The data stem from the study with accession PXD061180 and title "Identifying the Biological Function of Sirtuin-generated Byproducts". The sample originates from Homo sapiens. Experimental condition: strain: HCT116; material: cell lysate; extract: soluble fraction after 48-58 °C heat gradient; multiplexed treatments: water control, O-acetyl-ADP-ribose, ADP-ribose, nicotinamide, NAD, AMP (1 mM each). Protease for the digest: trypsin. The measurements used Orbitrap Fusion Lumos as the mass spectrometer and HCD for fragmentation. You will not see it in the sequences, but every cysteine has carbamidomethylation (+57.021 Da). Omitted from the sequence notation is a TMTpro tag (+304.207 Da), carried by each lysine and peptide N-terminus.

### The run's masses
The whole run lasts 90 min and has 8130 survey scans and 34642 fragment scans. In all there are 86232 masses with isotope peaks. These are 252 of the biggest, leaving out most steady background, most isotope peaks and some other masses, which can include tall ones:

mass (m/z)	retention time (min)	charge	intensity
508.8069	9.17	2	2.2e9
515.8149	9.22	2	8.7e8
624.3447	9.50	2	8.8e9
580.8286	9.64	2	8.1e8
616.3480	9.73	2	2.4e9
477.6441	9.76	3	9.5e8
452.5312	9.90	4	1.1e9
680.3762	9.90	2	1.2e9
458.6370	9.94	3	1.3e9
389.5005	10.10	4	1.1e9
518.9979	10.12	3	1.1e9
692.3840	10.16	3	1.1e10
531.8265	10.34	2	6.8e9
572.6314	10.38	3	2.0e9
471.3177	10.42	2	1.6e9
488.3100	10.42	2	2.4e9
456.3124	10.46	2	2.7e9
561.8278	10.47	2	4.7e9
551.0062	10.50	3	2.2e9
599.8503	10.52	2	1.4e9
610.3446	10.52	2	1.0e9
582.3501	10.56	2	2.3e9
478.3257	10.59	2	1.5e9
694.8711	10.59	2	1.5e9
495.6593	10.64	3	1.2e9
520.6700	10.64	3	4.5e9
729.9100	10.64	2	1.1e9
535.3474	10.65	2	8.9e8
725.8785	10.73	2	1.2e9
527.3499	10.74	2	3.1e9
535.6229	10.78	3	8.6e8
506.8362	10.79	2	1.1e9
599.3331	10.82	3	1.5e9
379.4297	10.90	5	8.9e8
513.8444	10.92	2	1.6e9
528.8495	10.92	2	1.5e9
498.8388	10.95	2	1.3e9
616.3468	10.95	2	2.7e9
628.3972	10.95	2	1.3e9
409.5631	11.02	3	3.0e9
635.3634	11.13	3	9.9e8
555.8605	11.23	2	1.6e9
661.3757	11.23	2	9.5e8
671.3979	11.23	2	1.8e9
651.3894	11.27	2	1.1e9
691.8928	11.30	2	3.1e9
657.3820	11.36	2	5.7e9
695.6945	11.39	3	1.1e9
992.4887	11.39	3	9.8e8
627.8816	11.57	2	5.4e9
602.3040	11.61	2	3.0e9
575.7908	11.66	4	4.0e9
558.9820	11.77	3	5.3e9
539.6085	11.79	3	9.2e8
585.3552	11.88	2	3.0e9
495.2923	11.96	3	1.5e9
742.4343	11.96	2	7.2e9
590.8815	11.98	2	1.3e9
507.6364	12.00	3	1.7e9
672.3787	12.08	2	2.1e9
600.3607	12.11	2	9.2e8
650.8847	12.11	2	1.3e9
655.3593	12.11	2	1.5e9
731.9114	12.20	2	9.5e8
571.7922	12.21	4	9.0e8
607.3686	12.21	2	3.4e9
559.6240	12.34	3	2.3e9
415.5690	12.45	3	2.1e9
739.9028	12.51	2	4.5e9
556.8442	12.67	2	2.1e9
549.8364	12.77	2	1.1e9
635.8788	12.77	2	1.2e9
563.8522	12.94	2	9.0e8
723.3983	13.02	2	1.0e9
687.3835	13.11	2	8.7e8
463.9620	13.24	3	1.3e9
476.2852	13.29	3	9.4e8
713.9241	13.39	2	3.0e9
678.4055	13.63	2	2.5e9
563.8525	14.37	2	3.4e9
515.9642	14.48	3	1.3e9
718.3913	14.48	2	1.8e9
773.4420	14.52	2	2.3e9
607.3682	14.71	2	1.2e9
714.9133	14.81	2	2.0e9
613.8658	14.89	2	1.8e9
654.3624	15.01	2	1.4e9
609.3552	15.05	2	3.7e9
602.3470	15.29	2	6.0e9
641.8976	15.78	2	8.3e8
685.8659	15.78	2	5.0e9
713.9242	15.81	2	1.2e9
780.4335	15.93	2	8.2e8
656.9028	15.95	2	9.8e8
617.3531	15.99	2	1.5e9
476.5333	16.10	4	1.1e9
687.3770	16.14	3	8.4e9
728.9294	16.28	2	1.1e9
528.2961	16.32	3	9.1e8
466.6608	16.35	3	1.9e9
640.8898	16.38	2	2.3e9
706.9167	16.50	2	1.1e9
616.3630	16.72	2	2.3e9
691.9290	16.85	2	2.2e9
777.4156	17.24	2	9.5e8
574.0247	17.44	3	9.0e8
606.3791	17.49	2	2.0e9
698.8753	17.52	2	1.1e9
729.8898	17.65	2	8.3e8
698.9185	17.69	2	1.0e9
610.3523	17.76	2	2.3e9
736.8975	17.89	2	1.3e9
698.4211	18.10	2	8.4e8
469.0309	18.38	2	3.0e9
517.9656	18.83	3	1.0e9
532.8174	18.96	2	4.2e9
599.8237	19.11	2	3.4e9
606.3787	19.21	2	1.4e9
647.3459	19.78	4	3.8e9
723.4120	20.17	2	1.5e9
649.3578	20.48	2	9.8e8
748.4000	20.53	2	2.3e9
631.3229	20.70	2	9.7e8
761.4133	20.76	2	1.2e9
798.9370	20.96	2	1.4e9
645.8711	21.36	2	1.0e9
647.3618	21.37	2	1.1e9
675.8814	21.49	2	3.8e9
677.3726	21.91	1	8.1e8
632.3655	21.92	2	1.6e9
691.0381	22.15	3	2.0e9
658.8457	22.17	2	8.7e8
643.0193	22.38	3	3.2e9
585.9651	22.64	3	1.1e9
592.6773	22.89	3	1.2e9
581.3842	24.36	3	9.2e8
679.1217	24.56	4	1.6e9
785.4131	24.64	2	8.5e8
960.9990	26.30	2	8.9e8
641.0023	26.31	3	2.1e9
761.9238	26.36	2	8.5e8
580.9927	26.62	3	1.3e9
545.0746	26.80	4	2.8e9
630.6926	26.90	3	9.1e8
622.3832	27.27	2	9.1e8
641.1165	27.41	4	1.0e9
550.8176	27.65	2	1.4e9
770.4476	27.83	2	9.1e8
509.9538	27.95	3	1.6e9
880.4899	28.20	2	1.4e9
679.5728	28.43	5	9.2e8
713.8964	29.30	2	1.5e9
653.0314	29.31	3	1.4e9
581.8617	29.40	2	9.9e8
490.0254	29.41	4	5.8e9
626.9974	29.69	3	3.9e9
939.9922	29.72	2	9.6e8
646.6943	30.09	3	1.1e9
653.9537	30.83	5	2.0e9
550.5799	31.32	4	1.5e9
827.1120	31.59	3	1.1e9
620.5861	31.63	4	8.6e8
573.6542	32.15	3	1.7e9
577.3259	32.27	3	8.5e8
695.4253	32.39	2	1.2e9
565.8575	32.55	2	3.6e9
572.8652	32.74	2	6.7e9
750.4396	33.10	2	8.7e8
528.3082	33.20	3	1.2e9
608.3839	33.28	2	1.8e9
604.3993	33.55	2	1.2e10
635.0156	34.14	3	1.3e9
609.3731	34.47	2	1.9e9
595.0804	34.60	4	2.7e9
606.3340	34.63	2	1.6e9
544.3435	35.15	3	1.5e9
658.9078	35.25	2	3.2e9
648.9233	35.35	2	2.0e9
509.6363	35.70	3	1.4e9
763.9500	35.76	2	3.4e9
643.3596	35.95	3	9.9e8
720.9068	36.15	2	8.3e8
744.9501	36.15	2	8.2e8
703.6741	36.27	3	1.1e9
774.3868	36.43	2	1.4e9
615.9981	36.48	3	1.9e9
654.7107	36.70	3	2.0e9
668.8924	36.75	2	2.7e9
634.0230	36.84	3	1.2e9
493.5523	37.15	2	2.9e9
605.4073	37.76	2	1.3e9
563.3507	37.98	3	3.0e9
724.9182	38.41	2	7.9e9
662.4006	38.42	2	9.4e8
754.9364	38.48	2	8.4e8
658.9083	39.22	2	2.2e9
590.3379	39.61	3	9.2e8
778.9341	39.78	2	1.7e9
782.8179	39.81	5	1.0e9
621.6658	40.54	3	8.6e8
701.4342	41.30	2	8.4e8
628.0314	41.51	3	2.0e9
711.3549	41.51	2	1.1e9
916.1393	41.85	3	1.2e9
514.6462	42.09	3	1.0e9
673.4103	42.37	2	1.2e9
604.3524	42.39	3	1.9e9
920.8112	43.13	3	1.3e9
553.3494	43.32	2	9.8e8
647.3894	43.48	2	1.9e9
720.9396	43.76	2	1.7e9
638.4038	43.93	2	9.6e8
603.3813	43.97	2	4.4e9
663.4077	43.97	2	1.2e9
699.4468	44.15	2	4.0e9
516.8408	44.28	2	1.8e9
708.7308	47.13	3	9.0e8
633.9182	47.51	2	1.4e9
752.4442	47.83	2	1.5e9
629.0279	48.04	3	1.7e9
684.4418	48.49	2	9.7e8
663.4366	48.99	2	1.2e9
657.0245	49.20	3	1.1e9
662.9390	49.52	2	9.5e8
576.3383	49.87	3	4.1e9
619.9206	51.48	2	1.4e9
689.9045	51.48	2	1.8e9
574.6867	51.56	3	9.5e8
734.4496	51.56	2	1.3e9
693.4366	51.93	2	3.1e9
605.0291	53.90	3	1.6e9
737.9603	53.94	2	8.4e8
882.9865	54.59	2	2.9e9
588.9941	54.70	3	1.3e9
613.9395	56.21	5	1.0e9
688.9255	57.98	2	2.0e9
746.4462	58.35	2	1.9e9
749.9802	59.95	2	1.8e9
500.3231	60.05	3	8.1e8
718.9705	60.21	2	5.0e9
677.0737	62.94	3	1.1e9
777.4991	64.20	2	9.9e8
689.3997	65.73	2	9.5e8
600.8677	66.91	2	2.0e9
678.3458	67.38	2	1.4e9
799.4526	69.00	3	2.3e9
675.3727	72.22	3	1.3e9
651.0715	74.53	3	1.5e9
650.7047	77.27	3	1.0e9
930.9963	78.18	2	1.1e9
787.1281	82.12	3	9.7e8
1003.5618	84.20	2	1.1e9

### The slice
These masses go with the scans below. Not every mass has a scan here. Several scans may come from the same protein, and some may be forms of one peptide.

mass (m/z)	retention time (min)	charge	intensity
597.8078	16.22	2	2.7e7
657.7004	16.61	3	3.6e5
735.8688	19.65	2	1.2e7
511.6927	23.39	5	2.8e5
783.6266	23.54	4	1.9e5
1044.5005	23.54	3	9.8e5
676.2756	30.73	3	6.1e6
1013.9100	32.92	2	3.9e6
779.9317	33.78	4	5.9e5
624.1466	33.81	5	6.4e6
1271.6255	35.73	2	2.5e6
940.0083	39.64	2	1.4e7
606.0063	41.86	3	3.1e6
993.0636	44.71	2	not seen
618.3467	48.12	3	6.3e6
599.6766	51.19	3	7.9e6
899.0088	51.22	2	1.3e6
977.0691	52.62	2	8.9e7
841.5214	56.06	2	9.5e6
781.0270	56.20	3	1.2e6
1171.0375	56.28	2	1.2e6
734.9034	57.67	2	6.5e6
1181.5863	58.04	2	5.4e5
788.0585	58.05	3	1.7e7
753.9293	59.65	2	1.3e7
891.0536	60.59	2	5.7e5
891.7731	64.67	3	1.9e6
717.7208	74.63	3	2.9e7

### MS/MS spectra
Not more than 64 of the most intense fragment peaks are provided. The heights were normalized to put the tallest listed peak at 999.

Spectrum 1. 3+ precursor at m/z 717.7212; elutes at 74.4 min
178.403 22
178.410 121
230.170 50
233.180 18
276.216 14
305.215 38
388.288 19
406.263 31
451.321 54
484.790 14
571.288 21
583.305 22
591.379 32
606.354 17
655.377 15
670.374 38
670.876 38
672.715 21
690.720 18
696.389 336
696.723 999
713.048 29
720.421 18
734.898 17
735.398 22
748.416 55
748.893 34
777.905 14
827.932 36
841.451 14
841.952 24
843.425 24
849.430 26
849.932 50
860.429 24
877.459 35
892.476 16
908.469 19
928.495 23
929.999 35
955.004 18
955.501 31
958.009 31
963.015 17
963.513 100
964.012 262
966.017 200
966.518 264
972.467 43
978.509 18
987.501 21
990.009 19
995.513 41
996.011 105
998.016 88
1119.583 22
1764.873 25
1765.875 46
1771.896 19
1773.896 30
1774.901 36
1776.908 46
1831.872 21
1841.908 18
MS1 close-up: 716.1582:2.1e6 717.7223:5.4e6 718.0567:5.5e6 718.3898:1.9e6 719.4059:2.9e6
Peaks accounted for: 451.321 y1 +K; 655.377 y3 +GM[Oxidation]; 406.263 b1 +T; 748.416 b4 +LND; 877.459 b5 +E; 591.379 y3-CH4SO; 860.429 b5-NH3; 720.421 a4; 696.389 prec-CH4SO 3+; 305.215 intact tag
Peptide candidates:
1) TLNDELEIIEGM[Oxidation]K with a sodium ion in place of a proton (+21.982 Da); the site is not settled	tentative
Protein: 60 kDa heat shock protein, mitochondrial (HSPD1, P10809), if the peptide is right

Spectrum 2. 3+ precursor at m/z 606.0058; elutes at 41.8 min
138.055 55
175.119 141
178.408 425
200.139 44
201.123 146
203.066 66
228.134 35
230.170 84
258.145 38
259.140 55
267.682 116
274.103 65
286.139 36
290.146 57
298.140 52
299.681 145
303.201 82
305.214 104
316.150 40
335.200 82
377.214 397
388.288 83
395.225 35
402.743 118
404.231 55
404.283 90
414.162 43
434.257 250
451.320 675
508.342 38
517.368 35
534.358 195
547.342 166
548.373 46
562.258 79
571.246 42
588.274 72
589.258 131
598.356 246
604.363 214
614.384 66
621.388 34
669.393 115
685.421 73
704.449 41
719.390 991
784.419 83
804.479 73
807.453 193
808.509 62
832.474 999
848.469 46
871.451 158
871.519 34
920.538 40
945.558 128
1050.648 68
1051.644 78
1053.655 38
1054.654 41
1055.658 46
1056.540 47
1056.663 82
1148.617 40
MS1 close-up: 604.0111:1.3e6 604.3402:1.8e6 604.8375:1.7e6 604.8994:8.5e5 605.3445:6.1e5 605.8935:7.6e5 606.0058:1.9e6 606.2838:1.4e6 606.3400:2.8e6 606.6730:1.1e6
Peaks accounted for: 451.320 y1 +K; 598.356 y2 +M[Oxidation]; 299.681 y2 2+; 669.393 y3 +A; 335.200 y3 2+; 784.419 y4 +D; 871.451 y5 +S; 434.257 b1 +E; 547.342 b2 +I; 604.363 b3 +G; 719.390 b4 +N[Deamidated]; 832.474 b5 +I; 945.558 b6 +I; 534.358 y2-CH4SO; 267.682 y2-CH4SO 2+; 303.201 y3-CH4SO 2+; 807.453 y5-CH4SO; 920.538 y6-CH4SO; 804.479 a5; 201.123 int(IS); 203.066 int(SD); 274.103 int(SDA); 286.139 int(IGN[Deamidated]); 298.140 int(ISD-H2O); 316.150 int(ISD); 305.214 intact tag
Peptide candidates:
1) EIGN[Deamidated]IISDAM[Oxidation]K	firm
Protein: 60 kDa heat shock protein, mitochondrial (HSPD1, P10809)

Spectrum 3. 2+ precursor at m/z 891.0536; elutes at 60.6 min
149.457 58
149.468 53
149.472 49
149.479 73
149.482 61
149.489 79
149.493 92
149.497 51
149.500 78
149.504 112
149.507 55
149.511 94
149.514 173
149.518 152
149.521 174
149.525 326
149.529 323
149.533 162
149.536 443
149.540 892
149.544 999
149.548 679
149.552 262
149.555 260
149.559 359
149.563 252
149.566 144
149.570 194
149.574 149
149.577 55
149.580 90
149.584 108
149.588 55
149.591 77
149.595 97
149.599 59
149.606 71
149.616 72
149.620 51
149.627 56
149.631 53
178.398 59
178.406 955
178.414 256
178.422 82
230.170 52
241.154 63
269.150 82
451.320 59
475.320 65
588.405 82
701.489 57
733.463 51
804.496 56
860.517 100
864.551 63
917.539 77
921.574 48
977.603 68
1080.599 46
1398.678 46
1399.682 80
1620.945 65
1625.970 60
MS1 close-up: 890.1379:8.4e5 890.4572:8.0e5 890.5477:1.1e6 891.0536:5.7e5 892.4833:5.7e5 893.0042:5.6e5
Peaks accounted for: nothing assigned
Peptide candidates: unknown

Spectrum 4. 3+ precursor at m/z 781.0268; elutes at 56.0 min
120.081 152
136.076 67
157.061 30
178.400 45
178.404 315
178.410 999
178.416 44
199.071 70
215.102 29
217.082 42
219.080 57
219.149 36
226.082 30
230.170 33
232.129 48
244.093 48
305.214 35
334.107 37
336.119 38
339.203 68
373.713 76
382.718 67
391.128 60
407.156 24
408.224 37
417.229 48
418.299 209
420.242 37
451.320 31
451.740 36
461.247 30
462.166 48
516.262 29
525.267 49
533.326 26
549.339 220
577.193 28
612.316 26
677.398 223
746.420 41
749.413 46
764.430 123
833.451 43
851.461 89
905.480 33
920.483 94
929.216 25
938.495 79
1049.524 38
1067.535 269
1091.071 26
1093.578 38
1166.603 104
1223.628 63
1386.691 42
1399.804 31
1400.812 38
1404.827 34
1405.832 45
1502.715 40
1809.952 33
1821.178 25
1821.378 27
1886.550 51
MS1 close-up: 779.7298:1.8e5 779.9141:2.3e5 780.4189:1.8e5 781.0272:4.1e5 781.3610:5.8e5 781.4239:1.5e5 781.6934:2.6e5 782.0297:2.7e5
Peaks accounted for: 232.129 y2 +VN; 418.299 b1 +I; 549.339 b2 +M; 677.398 b3 +Q; 764.430 b4 +S; 851.461 b5 +S; 938.495 b6 +S; 1067.535 b7 +E; 1166.603 b8 +V; 1223.628 b9 +G; 1386.691 b10 +Y; 215.102 y2-NH3; 746.420 b4-H2O; 833.451 b5-H2O; 920.483 b6-H2O; 1049.524 b7-H2O; 244.093 int(AGD); 334.107 int(DAM[Oxidation]); 336.119 int(GYD); 391.128 int(M[Oxidation]AGD); 407.156 int(GYDA); 120.081 immonium F; 136.076 immonium Y; 305.214 intact tag
Peptide candidates:
1) IMQSSSEVGYDAM[Oxidation]AGDFVN	firm
Protein: 60 kDa heat shock protein, mitochondrial (HSPD1, P10809)

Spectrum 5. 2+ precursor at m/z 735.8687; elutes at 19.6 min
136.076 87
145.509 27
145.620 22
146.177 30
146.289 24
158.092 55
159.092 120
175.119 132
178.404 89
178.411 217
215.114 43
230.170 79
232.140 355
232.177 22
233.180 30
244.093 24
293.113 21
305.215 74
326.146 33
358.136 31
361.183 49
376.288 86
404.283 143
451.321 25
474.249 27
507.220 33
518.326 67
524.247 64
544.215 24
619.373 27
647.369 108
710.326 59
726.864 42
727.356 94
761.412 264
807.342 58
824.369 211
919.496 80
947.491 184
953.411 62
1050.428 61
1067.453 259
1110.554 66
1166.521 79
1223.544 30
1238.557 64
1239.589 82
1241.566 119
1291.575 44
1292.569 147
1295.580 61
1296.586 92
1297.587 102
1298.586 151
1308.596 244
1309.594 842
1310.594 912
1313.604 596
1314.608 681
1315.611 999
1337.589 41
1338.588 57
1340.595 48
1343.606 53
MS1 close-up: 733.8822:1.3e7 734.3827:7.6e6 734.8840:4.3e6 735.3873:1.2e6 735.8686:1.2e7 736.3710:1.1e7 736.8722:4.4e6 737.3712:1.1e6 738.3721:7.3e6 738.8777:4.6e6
Peaks accounted for: 175.119 y1 +R; 232.140 y2 +G; 361.183 y3 +E; 524.247 y4 +Y; 710.326 y5 +W; 824.369 y6 +N; 953.411 y7 +E; 1067.453 y8 +N; 404.283 b1 +V; 518.326 b2 +N; 647.369 b3 +E; 761.412 b4 +N; 947.491 b5 +W; 1110.554 b6 +Y; 1239.589 b7 +E; 158.092 y1-NH3; 215.114 y2-NH3; 507.220 y4-NH3; 807.342 y6-NH3; 1050.428 y8-NH3; 376.288 a1; 619.373 a3; 919.496 a5; 726.864 prec-H2O 2+; 727.356 prec-NH3 2+; 358.136 int(NEN); 544.215 int(NENW); 136.076 immonium Y; 159.092 immonium W; 305.215 intact tag
Peptide candidates:
1) VNENWYEGR	firm
Protein: Vinexin (SORBS3, O60504)

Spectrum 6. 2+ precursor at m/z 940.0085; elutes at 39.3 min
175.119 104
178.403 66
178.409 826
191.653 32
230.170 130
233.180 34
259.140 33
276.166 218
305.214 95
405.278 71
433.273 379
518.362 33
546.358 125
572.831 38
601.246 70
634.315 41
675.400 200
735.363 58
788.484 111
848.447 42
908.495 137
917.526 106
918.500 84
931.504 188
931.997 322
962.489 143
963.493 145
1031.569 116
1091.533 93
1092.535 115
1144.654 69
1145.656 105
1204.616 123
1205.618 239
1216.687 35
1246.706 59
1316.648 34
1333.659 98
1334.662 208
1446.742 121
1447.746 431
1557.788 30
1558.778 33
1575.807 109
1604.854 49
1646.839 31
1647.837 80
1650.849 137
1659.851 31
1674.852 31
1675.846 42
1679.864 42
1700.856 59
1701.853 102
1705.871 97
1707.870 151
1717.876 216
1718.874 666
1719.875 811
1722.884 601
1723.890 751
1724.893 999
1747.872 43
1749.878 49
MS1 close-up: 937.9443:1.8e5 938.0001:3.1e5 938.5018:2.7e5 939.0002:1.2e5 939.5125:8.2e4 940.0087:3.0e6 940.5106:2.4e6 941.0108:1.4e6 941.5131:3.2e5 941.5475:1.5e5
Peaks accounted for: 175.119 y1 +R; 276.166 y2 +T; 634.315 y5 +TQE; 735.363 y6 +T; 848.447 y7 +L; 962.489 y8 +N; 1091.533 y9 +E; 1204.616 y10 +L; 1333.659 y11 +E; 1446.742 y12 +L; 433.273 b1 +Q; 546.358 b2 +L; 675.400 b3 +E; 788.484 b4 +L; 917.526 b5 +E; 1031.569 b6 +N; 1144.654 b7 +L; 259.140 y2-NH3; 405.278 a1; 518.362 a2; 305.214 intact tag; 963.493 y8 isotope; 1092.535 y9 isotope
Peptide candidates:
1) QLELENLTTQETR	firm
Protein: Tyrosine-protein phosphatase non-receptor type 1 (PTPN1, P18031)

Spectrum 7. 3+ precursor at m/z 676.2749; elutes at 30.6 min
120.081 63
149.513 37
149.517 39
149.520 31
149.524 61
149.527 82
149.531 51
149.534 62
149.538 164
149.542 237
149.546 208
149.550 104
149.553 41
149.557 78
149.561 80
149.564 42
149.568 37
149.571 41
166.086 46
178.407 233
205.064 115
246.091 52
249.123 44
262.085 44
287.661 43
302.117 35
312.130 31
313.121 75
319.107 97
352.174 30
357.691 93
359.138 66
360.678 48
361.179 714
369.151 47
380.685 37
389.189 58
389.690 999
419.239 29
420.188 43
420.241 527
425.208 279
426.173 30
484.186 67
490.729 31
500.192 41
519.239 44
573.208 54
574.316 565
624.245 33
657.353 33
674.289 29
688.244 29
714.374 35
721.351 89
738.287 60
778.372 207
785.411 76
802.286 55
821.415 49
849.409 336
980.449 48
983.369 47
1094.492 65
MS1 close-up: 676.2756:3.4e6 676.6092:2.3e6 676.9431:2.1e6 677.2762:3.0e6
Peaks accounted for: 166.086 y1 +F; 688.244 y7; 802.286 y9 +GG; 420.241 b1 +D; 574.316 b3 +PG; 721.351 b4 +M[Oxidation]; 778.372 b5 +G; 849.409 b6 +A; 980.449 b7 +M; 1094.492 b9 +GG; 657.353 b4-CH4SO; 714.374 b5-CH4SO; 785.411 b6-CH4SO; 821.415 a6; 246.091 int(MGG); 262.085 int(GM[Oxidation]G); 302.117 int(PGM[Oxidation]); 359.138 int(PGM[Oxidation]G); 120.081 immonium F
Peptide candidates:
1) DPGM[Oxidation]GAMGGMGGGM[Dioxidation]GGGMF	tentative
2) DPGM[Oxidation]GAMGGMGGGMGGGM[Dioxidation]F	tentative
Protein: 60 kDa heat shock protein, mitochondrial (HSPD1, P10809)

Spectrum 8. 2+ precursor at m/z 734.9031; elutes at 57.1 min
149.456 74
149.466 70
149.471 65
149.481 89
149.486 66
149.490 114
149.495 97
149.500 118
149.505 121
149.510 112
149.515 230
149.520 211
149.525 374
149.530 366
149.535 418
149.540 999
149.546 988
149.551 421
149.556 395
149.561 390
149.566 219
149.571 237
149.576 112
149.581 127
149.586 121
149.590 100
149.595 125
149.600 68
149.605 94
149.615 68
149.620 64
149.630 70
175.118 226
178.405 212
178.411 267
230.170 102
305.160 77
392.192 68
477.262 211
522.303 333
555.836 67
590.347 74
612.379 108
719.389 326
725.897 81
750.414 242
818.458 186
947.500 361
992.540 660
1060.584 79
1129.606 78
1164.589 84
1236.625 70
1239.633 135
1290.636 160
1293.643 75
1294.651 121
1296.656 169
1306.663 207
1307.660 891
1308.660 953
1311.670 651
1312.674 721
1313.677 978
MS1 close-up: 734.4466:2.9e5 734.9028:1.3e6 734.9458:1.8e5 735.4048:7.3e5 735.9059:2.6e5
Peaks accounted for: 175.118 y1 +R; 522.303 y4 +LSF; 750.414 y6 +VE; 992.540 y8 +LE; 477.262 b2 +GD; 590.347 b3 +L; 719.389 b4 +E; 818.458 b5 +V; 947.500 b6 +E; 1060.584 b7 +L; 305.160 y2-NH3; 392.192 y3-NH3; 1129.606 b8-H2O; 725.897 prec-H2O 2+
Peptide candidates:
1) GDLEVELSFR	firm
Protein: Vinexin (SORBS3, O60504)

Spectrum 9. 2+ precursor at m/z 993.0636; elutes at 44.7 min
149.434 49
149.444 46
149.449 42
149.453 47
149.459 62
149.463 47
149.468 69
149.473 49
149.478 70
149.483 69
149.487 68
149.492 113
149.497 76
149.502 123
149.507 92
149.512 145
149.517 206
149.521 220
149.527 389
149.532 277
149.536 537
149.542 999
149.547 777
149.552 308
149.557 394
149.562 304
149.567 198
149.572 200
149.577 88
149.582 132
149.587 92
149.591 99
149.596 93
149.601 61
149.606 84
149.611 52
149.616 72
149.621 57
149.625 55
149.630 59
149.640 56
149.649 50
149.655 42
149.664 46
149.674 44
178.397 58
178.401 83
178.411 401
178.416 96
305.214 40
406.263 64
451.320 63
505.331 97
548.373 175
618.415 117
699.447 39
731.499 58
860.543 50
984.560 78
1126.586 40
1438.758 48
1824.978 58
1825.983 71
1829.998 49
Peaks accounted for: 451.320 y1 +K; 548.373 y2 +P; 406.263 b1 +T; 505.331 b2 +V; 618.415 b3 +I; 731.499 b4 +I; 860.543 b5 +E; 984.560 prec-NH3 2+; 305.214 intact tag
Peptide candidates:
1) TVIIEQSW[Dioxidation]GSPK	speculative
Protein: 60 kDa heat shock protein, mitochondrial (HSPD1, P10809), if the peptide is right

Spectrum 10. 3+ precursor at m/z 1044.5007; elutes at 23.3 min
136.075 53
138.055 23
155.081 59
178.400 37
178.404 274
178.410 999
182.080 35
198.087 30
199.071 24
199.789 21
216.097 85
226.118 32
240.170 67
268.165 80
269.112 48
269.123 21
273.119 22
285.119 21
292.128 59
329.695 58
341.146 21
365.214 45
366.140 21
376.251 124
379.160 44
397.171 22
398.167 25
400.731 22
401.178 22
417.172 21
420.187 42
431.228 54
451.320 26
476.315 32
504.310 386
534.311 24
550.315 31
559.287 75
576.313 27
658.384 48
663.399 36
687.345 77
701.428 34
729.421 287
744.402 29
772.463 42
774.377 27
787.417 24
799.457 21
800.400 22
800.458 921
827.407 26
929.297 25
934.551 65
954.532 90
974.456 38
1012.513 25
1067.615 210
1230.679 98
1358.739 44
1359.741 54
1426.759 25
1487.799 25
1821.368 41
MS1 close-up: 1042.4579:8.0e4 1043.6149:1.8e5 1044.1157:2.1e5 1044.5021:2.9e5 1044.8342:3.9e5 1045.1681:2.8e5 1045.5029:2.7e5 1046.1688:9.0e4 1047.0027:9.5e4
Peaks accounted for: 182.080 y1 +Y; 269.112 y2 +S; 397.171 y3 +Q; 376.251 b1 +A; 504.310 b2 +Q; 658.384 b4 +PG; 729.421 b5 +A; 800.458 b6 +A; 954.532 b8 +PG; 1067.615 b9 +I; 1230.679 b10 +Y; 1358.739 b11 +Q; 379.160 y3-H2O; 476.315 a2; 701.428 a5; 772.463 a6; 155.081 int(PG); 198.087 int(QS-H2O); 216.097 int(QS); 226.118 int(QP); 268.165 int(PGI); 273.119 int(SQG); 292.128 int(YQ); 401.178 int(ANSQ); 417.172 int(NSQS); 420.187 int(YQQ); 431.228 int(PGIY); 559.287 int(PGIYQ); 687.345 int(PGIYQQ); 136.075 immonium Y; 1359.741 b11 isotope
Peptide candidates:
1) AQPGAAPGIYQQSAEASSSQGTAANSQSY	good
Protein: RNA-binding protein 10 (RBM10, P98175)

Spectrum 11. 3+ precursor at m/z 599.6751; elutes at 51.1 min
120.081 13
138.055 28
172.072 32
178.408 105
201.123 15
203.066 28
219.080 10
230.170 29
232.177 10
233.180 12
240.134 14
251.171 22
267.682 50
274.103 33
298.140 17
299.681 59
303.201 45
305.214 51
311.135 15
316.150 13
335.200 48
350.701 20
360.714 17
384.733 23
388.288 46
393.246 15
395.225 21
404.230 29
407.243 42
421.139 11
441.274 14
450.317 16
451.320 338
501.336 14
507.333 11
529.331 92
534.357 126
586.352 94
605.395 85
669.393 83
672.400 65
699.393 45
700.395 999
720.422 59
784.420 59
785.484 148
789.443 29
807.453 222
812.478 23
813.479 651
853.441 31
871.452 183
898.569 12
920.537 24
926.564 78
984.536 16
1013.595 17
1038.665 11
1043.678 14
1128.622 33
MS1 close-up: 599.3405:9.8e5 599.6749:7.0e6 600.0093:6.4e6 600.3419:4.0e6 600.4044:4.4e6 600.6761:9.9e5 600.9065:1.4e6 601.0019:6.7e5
Compared with scan 2, the neutral mass is about 18.99 Da lighter. Recurring here: scan 2's y1, y2 2+, y3, y3 2+, y4 and y5. Shifted by that mass: that scan's b4 to 700.395, b5 to 813.479, b6 to 926.564.
Peaks accounted for: 451.320 y1 +K; 299.681 y2 2+ +M[Oxidation]; 669.393 y3 +A; 335.200 y3 2+; 784.420 y4 +D; 871.452 y5 +S; 984.536 y6 +I; 529.331 b2 +E[Dehydrated]I; 586.352 b3 +G; 700.395 b4 +N; 813.479 b5 +I; 926.564 b6 +I; 1013.595 b7 +S; 1128.622 b8 +D; 534.357 y2-CH4SO; 267.682 y2-CH4SO 2+; 605.395 y3-CH4SO; 303.201 y3-CH4SO 2+; 720.422 y4-CH4SO; 807.453 y5-CH4SO; 853.441 y5-H2O; 920.537 y6-CH4SO; 501.336 a2; 672.400 a4; 785.484 a5; 898.569 a6; 172.072 int(GN); 201.123 int(IS); 203.066 int(SD); 219.080 int(AM[Oxidation]); 274.103 int(SDA); 298.140 int(ISD-H2O); 316.150 int(ISD); 421.139 int(SDAM[Oxidation]); 305.214 intact tag
Peptide candidates:
1) E[Dehydrated]IGNIISDAM[Oxidation]K	good
Protein: 60 kDa heat shock protein, mitochondrial (HSPD1, P10809)

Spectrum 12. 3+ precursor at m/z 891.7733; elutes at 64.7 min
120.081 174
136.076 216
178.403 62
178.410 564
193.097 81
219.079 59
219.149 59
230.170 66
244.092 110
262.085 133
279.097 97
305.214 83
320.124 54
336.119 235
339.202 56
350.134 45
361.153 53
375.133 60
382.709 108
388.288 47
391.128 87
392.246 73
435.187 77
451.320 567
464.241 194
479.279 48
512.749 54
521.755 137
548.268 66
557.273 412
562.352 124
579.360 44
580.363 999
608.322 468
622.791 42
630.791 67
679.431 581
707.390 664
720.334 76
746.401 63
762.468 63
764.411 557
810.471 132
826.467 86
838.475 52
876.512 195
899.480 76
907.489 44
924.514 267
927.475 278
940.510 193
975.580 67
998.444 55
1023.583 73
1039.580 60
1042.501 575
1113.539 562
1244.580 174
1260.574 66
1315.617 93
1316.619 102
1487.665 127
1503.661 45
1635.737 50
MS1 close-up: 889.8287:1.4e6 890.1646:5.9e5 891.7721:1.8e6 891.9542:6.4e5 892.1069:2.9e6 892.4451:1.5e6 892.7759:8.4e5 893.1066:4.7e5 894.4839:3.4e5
Peaks accounted for: 451.320 y1 +K; 580.363 y2 +E; 679.431 y3 +V; 810.471 y4 +M; 924.514 y5 +N; 1023.583 y6 +V; 392.246 b1 +S; 479.279 b2 +S; 608.322 b3 +E; 707.390 b4 +V; 764.411 b5 +G; 927.475 b6 +Y; 1042.501 b7 +D; 1113.539 b8 +A; 1260.574 b9 +M[Oxidation]; 1503.661 b12 +AGD; 562.352 y2-H2O; 907.489 y5-NH3; 746.401 b5-H2O; 899.480 a6; 219.079 int(AM[Oxidation]); 244.092 int(AGD); 279.097 int(YD); 320.124 int(GDF); 336.119 int(GYD); 350.134 int(YDA); 391.128 int(M[Oxidation]AGD); 435.187 int(VGYD); 120.081 immonium F; 136.076 immonium Y; 305.214 intact tag
Peptide candidates:
1) SSEVGYDAM[Oxidation]AGDFVNMVEK	tentative
2) SSEVGYDAMAGDFVNM[Oxidation]VEK	tentative
Protein: 60 kDa heat shock protein, mitochondrial (HSPD1, P10809)

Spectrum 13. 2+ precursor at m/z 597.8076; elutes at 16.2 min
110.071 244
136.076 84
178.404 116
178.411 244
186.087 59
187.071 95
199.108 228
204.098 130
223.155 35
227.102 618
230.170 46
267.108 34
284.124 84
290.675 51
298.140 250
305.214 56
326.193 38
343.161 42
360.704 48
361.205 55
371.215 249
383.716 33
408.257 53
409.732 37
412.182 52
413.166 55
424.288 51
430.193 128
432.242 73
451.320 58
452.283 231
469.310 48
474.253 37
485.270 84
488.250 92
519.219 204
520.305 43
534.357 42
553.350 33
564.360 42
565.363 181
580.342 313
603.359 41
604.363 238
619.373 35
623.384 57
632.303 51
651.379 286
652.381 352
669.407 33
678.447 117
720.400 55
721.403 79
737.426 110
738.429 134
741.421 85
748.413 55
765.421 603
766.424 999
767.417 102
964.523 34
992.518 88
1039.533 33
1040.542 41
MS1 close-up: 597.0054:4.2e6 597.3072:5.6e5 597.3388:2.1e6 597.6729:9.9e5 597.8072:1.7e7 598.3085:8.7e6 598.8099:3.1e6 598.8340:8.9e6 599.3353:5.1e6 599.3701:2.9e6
Peaks accounted for: 204.098 y2 +AN; 430.193 y4 +PE; 452.283 b1 +F; 580.342 b2 +Q; 651.379 b3 +A; 765.421 b4 +N; 186.087 y2-H2O; 187.071 y2-NH3; 412.182 y4-H2O; 413.166 y4-NH3; 424.288 a1; 623.384 a3; 737.426 a4; 298.140 int(PEA); 305.214 intact tag
Peptide candidates:
1) FQANPEAN	good
Protein: tRNA (guanine(26)-N(2))-dimethyltransferase (TRMT1, Q9NXH9)

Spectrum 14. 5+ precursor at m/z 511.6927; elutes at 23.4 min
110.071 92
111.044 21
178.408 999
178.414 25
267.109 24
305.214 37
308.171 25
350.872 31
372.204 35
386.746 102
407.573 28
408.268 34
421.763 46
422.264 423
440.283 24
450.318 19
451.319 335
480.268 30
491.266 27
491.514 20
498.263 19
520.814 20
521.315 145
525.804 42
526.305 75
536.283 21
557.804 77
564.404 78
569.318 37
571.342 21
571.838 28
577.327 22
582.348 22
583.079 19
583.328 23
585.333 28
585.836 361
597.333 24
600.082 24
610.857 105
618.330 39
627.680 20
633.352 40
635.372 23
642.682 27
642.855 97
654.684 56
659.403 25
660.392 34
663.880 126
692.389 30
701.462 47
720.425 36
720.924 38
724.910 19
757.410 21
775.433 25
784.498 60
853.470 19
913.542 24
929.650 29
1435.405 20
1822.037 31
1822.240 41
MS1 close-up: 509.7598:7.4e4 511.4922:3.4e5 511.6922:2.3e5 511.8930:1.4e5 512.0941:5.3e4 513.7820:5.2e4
Peaks accounted for: nothing assigned
Peptide candidates: unknown

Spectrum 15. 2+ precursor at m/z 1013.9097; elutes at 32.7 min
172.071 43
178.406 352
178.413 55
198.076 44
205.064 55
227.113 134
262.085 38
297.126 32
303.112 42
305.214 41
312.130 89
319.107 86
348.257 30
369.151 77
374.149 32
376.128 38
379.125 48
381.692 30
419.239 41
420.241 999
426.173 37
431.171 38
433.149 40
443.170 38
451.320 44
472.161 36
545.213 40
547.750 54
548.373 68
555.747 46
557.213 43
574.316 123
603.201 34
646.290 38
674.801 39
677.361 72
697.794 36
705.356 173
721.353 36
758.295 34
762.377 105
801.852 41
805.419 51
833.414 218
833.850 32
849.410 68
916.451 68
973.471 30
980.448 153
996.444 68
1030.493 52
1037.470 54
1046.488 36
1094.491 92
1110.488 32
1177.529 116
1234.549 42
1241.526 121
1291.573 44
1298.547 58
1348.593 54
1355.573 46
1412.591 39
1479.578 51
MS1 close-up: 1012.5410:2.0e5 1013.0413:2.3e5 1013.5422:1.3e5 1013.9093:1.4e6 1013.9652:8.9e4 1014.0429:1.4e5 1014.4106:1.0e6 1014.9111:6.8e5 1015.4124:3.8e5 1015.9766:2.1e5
Peaks accounted for: 297.126 y2 +MF; 420.241 b1 +D; 574.316 b3 +PG; 705.356 b4 +M; 762.377 b5 +G; 833.414 b6 +A; 996.444 b7 +M[Dioxidation]; 1110.488 b9 +GG; 1241.526 b10 +M; 1298.547 b11 +G; 1355.573 b12 +G; 1412.591 b13 +G; 677.361 a4; 805.419 a6; 172.071 int(GGG); 262.085 int(GGM[Oxidation]); 303.112 int(GGMG); 319.107 int(GGGM[Oxidation]); 305.214 intact tag
Peptide candidates:
1) DPGMGAM[Dioxidation]GGMGGGM[Oxidation]GGGMF	good
2) DPGMGAM[Dioxidation]GGMGGGMGGGM[Oxidation]F	speculative
Protein: 60 kDa heat shock protein, mitochondrial (HSPD1, P10809)

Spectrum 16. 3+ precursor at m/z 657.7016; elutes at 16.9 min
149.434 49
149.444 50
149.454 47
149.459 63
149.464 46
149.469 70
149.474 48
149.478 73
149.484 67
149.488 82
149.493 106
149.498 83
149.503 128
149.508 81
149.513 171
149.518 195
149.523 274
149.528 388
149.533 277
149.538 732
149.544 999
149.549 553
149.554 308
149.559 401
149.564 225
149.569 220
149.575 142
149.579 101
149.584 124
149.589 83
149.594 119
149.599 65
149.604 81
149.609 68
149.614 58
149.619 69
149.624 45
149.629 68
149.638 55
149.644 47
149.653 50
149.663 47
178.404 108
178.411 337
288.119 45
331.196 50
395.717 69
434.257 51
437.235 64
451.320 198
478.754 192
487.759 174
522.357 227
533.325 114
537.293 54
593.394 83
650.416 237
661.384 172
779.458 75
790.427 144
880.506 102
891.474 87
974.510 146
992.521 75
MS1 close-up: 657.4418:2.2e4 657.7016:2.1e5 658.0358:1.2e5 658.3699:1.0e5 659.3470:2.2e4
Peaks accounted for: 451.320 y1 +K; 522.357 y2 +A; 593.394 y3 +A; 650.416 y4 +G; 779.458 y5 +E; 880.506 y6 +T; 434.257 b1 +E; 533.325 b2 +V; 661.384 b3 +Q; 790.427 b4 +E; 891.474 b5 +T; 992.521 b6 +T; 974.510 b6-H2O
Peptide candidates:
1) EVQETTVTEGAAK	firm
Protein: tRNA (guanine(26)-N(2))-dimethyltransferase (TRMT1, Q9NXH9)

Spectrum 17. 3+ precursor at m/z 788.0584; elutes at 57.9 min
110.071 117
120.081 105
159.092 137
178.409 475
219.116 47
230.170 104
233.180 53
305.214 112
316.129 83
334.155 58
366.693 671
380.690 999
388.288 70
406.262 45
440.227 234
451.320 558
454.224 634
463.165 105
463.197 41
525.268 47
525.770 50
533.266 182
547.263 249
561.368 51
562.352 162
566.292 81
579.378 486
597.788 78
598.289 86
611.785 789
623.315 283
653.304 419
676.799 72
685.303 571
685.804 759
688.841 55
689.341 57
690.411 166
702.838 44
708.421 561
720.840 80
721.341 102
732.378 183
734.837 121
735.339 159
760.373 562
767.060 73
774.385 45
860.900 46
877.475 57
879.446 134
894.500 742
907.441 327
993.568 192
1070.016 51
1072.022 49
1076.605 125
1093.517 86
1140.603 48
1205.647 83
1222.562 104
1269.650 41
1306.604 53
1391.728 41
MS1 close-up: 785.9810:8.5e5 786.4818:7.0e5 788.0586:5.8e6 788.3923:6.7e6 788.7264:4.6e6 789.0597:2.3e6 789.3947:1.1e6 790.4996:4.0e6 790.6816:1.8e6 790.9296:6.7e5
Peaks accounted for: 451.320 y1 +K; 579.378 y2 +Q; 708.421 y3 +E; 894.500 y4 +W; 993.568 y5 +V; 1140.603 y6 +M[Oxidation]; 1269.650 y7 +E; 406.262 b1 +T; 566.292 b2 +C; 623.315 b3 +G; 760.373 b4 +H; 380.690 b4 2+; 907.441 b5 +F; 454.224 b5 2+; 1093.517 b6 +W; 547.263 b6 2+; 1222.562 b7 +E; 611.785 b7 2+; 685.303 b8 2+ +M[Oxidation]; 734.837 b9 2+ +V; 561.368 y2-H2O; 562.352 y2-NH3; 690.411 y3-H2O; 877.475 y4-NH3; 1076.605 y6-CH4SO; 1205.647 y7-CH4SO; 1391.728 y8-CH4SO; 732.378 a4; 879.446 a5; 316.129 int(WE); 334.155 int(FW); 463.165 int(WEM[Oxidation]); 463.197 int(FWE); 110.071 immonium H; 120.081 immonium F; 159.092 immonium W; 305.214 intact tag; 685.804 b8 2+ isotope; 735.339 b9 2+ isotope
Peptide candidates:
1) TCGHFWEM[Oxidation]VWEQK	firm
Protein: Tyrosine-protein phosphatase non-receptor type 1 (PTPN1, P18031)

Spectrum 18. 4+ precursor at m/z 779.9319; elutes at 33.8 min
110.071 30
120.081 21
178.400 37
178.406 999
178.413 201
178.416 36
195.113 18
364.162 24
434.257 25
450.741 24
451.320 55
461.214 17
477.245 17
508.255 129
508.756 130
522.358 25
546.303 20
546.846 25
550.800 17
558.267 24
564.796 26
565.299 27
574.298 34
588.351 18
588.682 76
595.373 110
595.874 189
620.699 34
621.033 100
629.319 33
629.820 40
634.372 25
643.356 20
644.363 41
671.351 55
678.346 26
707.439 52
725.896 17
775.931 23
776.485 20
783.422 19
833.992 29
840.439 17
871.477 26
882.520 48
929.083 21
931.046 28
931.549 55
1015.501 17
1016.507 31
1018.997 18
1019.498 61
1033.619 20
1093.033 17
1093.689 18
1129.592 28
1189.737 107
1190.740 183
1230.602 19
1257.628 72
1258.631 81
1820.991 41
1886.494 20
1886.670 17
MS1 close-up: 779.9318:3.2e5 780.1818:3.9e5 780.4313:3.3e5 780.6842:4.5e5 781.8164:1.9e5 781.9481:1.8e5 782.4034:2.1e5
Peaks accounted for: 451.320 y1 +K; 546.846 y7 2+; 1189.737 y8 +P; 595.373 y8 2+; 588.351 y13 3+; 620.699 y14 3+ +P; 434.257 b1 +E; 634.372 b3 +LS; 450.741 b5 2+ +HE; 1015.501 b6 +D; 508.255 b6 2+; 564.796 b7 2+ +L; 1257.628 b8 +E; 629.319 b8 2+; 110.071 immonium H; 508.756 b6 2+ isotope; 565.299 b7 2+ isotope; 629.820 b8 2+ isotope; 1258.631 b8 isotope
Peptide candidates:
1) ELSHEDLEPPPEHIPPPPRPPK	good
Protein: Tyrosine-protein phosphatase non-receptor type 1 (PTPN1, P18031)

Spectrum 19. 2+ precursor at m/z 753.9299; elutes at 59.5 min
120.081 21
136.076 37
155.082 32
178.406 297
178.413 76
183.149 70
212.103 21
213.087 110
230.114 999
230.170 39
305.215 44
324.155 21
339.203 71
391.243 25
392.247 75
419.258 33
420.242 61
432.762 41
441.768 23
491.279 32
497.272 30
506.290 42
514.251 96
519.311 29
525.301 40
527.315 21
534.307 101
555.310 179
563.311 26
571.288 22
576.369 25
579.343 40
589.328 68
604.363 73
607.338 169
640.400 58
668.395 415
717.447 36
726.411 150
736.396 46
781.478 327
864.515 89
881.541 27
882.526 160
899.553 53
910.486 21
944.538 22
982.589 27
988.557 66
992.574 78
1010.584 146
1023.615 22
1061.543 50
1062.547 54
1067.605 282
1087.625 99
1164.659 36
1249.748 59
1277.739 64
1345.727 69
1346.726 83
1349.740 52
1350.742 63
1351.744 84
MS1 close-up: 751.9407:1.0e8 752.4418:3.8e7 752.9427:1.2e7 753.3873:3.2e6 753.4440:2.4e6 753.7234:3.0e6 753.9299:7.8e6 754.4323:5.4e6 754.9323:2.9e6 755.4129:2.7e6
Peaks accounted for: 230.114 y2 +PN; 497.272 y5 +GPL; 392.247 b1 +S; 555.310 b2 +Y; 668.395 b3 +I; 781.478 b4 +L; 882.526 b5 +T; 1010.584 b6 +Q; 1067.605 b7 +G; 1164.659 b8 +P; 1277.739 b9 +L; 212.103 y2-H2O; 213.087 y2-NH3; 864.515 b5-H2O; 992.574 b6-H2O; 527.315 a2; 640.400 a3; 982.589 a6; 1249.748 a9; 155.082 int(GP); 136.076 immonium Y; 305.215 intact tag
Peptide candidates:
1) SYILTQGPLPN	firm
Protein: Tyrosine-protein phosphatase non-receptor type 1 (PTPN1, P18031) (or a close relative)

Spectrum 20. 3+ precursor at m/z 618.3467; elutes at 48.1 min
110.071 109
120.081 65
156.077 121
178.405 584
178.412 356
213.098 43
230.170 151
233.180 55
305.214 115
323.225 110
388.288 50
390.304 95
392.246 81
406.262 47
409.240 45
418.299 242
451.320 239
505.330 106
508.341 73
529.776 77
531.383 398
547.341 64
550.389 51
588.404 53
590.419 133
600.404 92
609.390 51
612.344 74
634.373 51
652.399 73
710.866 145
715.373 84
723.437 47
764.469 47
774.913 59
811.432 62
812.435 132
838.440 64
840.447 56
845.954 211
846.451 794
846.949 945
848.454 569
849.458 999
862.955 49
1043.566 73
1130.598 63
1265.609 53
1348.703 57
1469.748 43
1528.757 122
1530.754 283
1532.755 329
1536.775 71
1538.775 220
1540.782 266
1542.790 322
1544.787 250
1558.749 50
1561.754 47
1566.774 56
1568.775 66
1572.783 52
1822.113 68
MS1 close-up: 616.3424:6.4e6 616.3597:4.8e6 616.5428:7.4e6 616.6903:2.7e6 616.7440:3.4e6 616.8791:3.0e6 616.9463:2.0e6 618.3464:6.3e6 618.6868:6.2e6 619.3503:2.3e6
Peaks accounted for: 451.320 y1 +K; 508.341 y2 +G; 609.390 y3 +T; 1043.566 y7; 1130.598 y8 +S; 1348.703 y10 +FA; 392.246 b1 +S; 505.330 b2 +I; 652.399 b3 +F; 723.437 b4 +A; 612.344 prec-H2O 3+; 120.081 immonium F; 305.214 intact tag
Peptide candidates:
1) SIFASPESVTGK with a sodium ion in place of a proton (+21.982 Da); the site is not settled	tentative
Protein: Survival of motor neuron-related-splicing factor 30 (SMNDC1, O75940), if the peptide is right

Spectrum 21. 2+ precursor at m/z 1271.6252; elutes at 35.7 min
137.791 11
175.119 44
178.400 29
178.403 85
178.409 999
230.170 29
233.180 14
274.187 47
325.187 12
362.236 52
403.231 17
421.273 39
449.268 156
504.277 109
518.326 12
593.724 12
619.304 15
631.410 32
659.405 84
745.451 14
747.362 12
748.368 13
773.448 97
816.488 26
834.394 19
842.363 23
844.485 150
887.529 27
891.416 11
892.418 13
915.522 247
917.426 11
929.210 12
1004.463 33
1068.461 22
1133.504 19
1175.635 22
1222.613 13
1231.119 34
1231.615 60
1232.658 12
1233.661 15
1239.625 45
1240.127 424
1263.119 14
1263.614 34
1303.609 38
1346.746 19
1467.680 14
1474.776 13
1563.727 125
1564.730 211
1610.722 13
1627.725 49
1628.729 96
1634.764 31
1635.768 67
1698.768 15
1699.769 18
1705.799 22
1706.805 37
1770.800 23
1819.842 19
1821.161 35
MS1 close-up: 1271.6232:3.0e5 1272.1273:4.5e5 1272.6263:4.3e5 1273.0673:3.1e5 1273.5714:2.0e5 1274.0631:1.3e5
Peaks accounted for: 175.119 y1 +R; 274.187 y2 +V; 403.231 y3 +E; 504.277 y4 +T; 619.304 y5 +D; 747.362 y6 +Q; 834.394 y7 +S; 1068.461 y9 +SM[Oxidation]; 1627.725 y14; 1698.768 y15 +A; 362.236 b1 +G; 449.268 b2 +S; 659.405 b4 +PL; 773.448 b5 +N; 844.485 b6 +A; 915.522 b7 +A; 1175.635 b9 +PY; 1232.658 b10 +G; 1474.776 b12 +IE; 917.426 y8-CH4SO; 1004.463 y9-CH4SO; 1133.504 y10-CH4SO; 1303.609 y12-CH4SO; 1563.727 y14-CH4SO; 1634.764 y15-CH4SO; 1705.799 y16-CH4SO; 1819.842 y17-CH4SO; 421.273 a2; 518.326 a3; 631.410 a4; 745.451 a5; 816.488 a6; 887.529 a7; 1239.625 prec-CH4SO 2+; 1263.119 prec-NH3 2+; 325.187 int(PLN); 1233.661 b10 isotope; 1263.614 prec-NH3 2+ isotope; 1564.730 y14-CH4SO isotope; 1628.729 y14 isotope; 1699.769 y15 isotope; 1706.805 y16-CH4SO isotope
Peptide candidates:
1) GSPLNAAPYGIESM[Oxidation]SQDTEVR	firm
Protein: Tyrosine-protein phosphatase non-receptor type 1 (PTPN1, P18031)

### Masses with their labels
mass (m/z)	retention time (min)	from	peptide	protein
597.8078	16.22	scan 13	FQANPEAN	TRMT1
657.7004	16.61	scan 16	EVQETTVTEGAAK	TRMT1
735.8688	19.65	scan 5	VNENWYEGR	SORBS3
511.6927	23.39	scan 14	unknown	-
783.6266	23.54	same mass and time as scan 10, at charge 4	AQPGAAPGIYQQSAEASSSQGTAANSQSY	RBM10
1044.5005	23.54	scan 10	AQPGAAPGIYQQSAEASSSQGTAANSQSY	RBM10
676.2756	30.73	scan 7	DPGM[Oxidation]GAMGGMGGGM[Dioxidation]GGGMF (site uncertain)	HSPD1
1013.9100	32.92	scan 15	DPGMGAM[Dioxidation]GGMGGGM[Oxidation]GGGMF (site uncertain)	HSPD1
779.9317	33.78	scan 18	ELSHEDLEPPPEHIPPPPRPPK	PTPN1
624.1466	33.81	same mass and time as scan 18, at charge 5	ELSHEDLEPPPEHIPPPPRPPK	PTPN1
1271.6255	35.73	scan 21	GSPLNAAPYGIESM[Oxidation]SQDTEVR	PTPN1
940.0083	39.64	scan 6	QLELENLTTQETR	PTPN1
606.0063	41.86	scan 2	EIGN[Deamidated]IISDAM[Oxidation]K	HSPD1
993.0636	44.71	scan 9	TVIIEQSW[Dioxidation]GSPK (only a guess)	HSPD1, if the peptide is right
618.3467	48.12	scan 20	SIFASPESVTGK + a sodium ion in place of a proton (+21.982 Da) (site open) (only a guess)	SMNDC1, if the peptide is right
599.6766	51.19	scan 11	E[Dehydrated]IGNIISDAM[Oxidation]K	HSPD1
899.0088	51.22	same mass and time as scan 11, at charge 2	E[Dehydrated]IGNIISDAM[Oxidation]K	HSPD1
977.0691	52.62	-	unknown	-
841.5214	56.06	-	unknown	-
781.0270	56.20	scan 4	IMQSSSEVGYDAM[Oxidation]AGDFVN	HSPD1
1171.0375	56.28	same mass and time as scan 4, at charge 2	IMQSSSEVGYDAM[Oxidation]AGDFVN	HSPD1
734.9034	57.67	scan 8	GDLEVELSFR	SORBS3
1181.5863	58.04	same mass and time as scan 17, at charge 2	TCGHFWEM[Oxidation]VWEQK	PTPN1
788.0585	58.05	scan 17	TCGHFWEM[Oxidation]VWEQK	PTPN1
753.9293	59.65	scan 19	SYILTQGPLPN	PTPN1 (or a close relative)
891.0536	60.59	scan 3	unknown	-
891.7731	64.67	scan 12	SSEVGYDAM[Oxidation]AGDFVNMVEK (site uncertain)	HSPD1
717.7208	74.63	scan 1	TLNDELEIIEGM[Oxidation]K plus a sodium ion in place of a proton (+21.982 Da), site not determined (only a guess)	HSPD1, if the peptide is right

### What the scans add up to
- Scans 2, 4, 7, 11, 12 and 15: 4 peptides of 60 kDa heat shock protein, mitochondrial (HSPD1, P10809). These scans cover residues 181-191, 494-516 and 555-573 of its 573 residues. Scans 1 and 9 may belong here too.
- Scans 5 and 8: 2 peptides of Vinexin (SORBS3, O60504). These scans cover residues 467-476 and 487-495 of its 671 residues.
- Scans 6, 17, 18, 19 and 21: 5 peptides of Tyrosine-protein phosphatase non-receptor type 1 (PTPN1, P18031). These scans cover residues 80-103, 157-169, 293-314 and 351-371 of its 435 residues. 1 of the peptides could also come from a close relative.
- Scans 13 and 16: 2 peptides of tRNA (guanine(26)-N(2))-dimethyltransferase (TRMT1, Q9NXH9). These scans cover residues 51-63 and 551-558 of its 659 residues.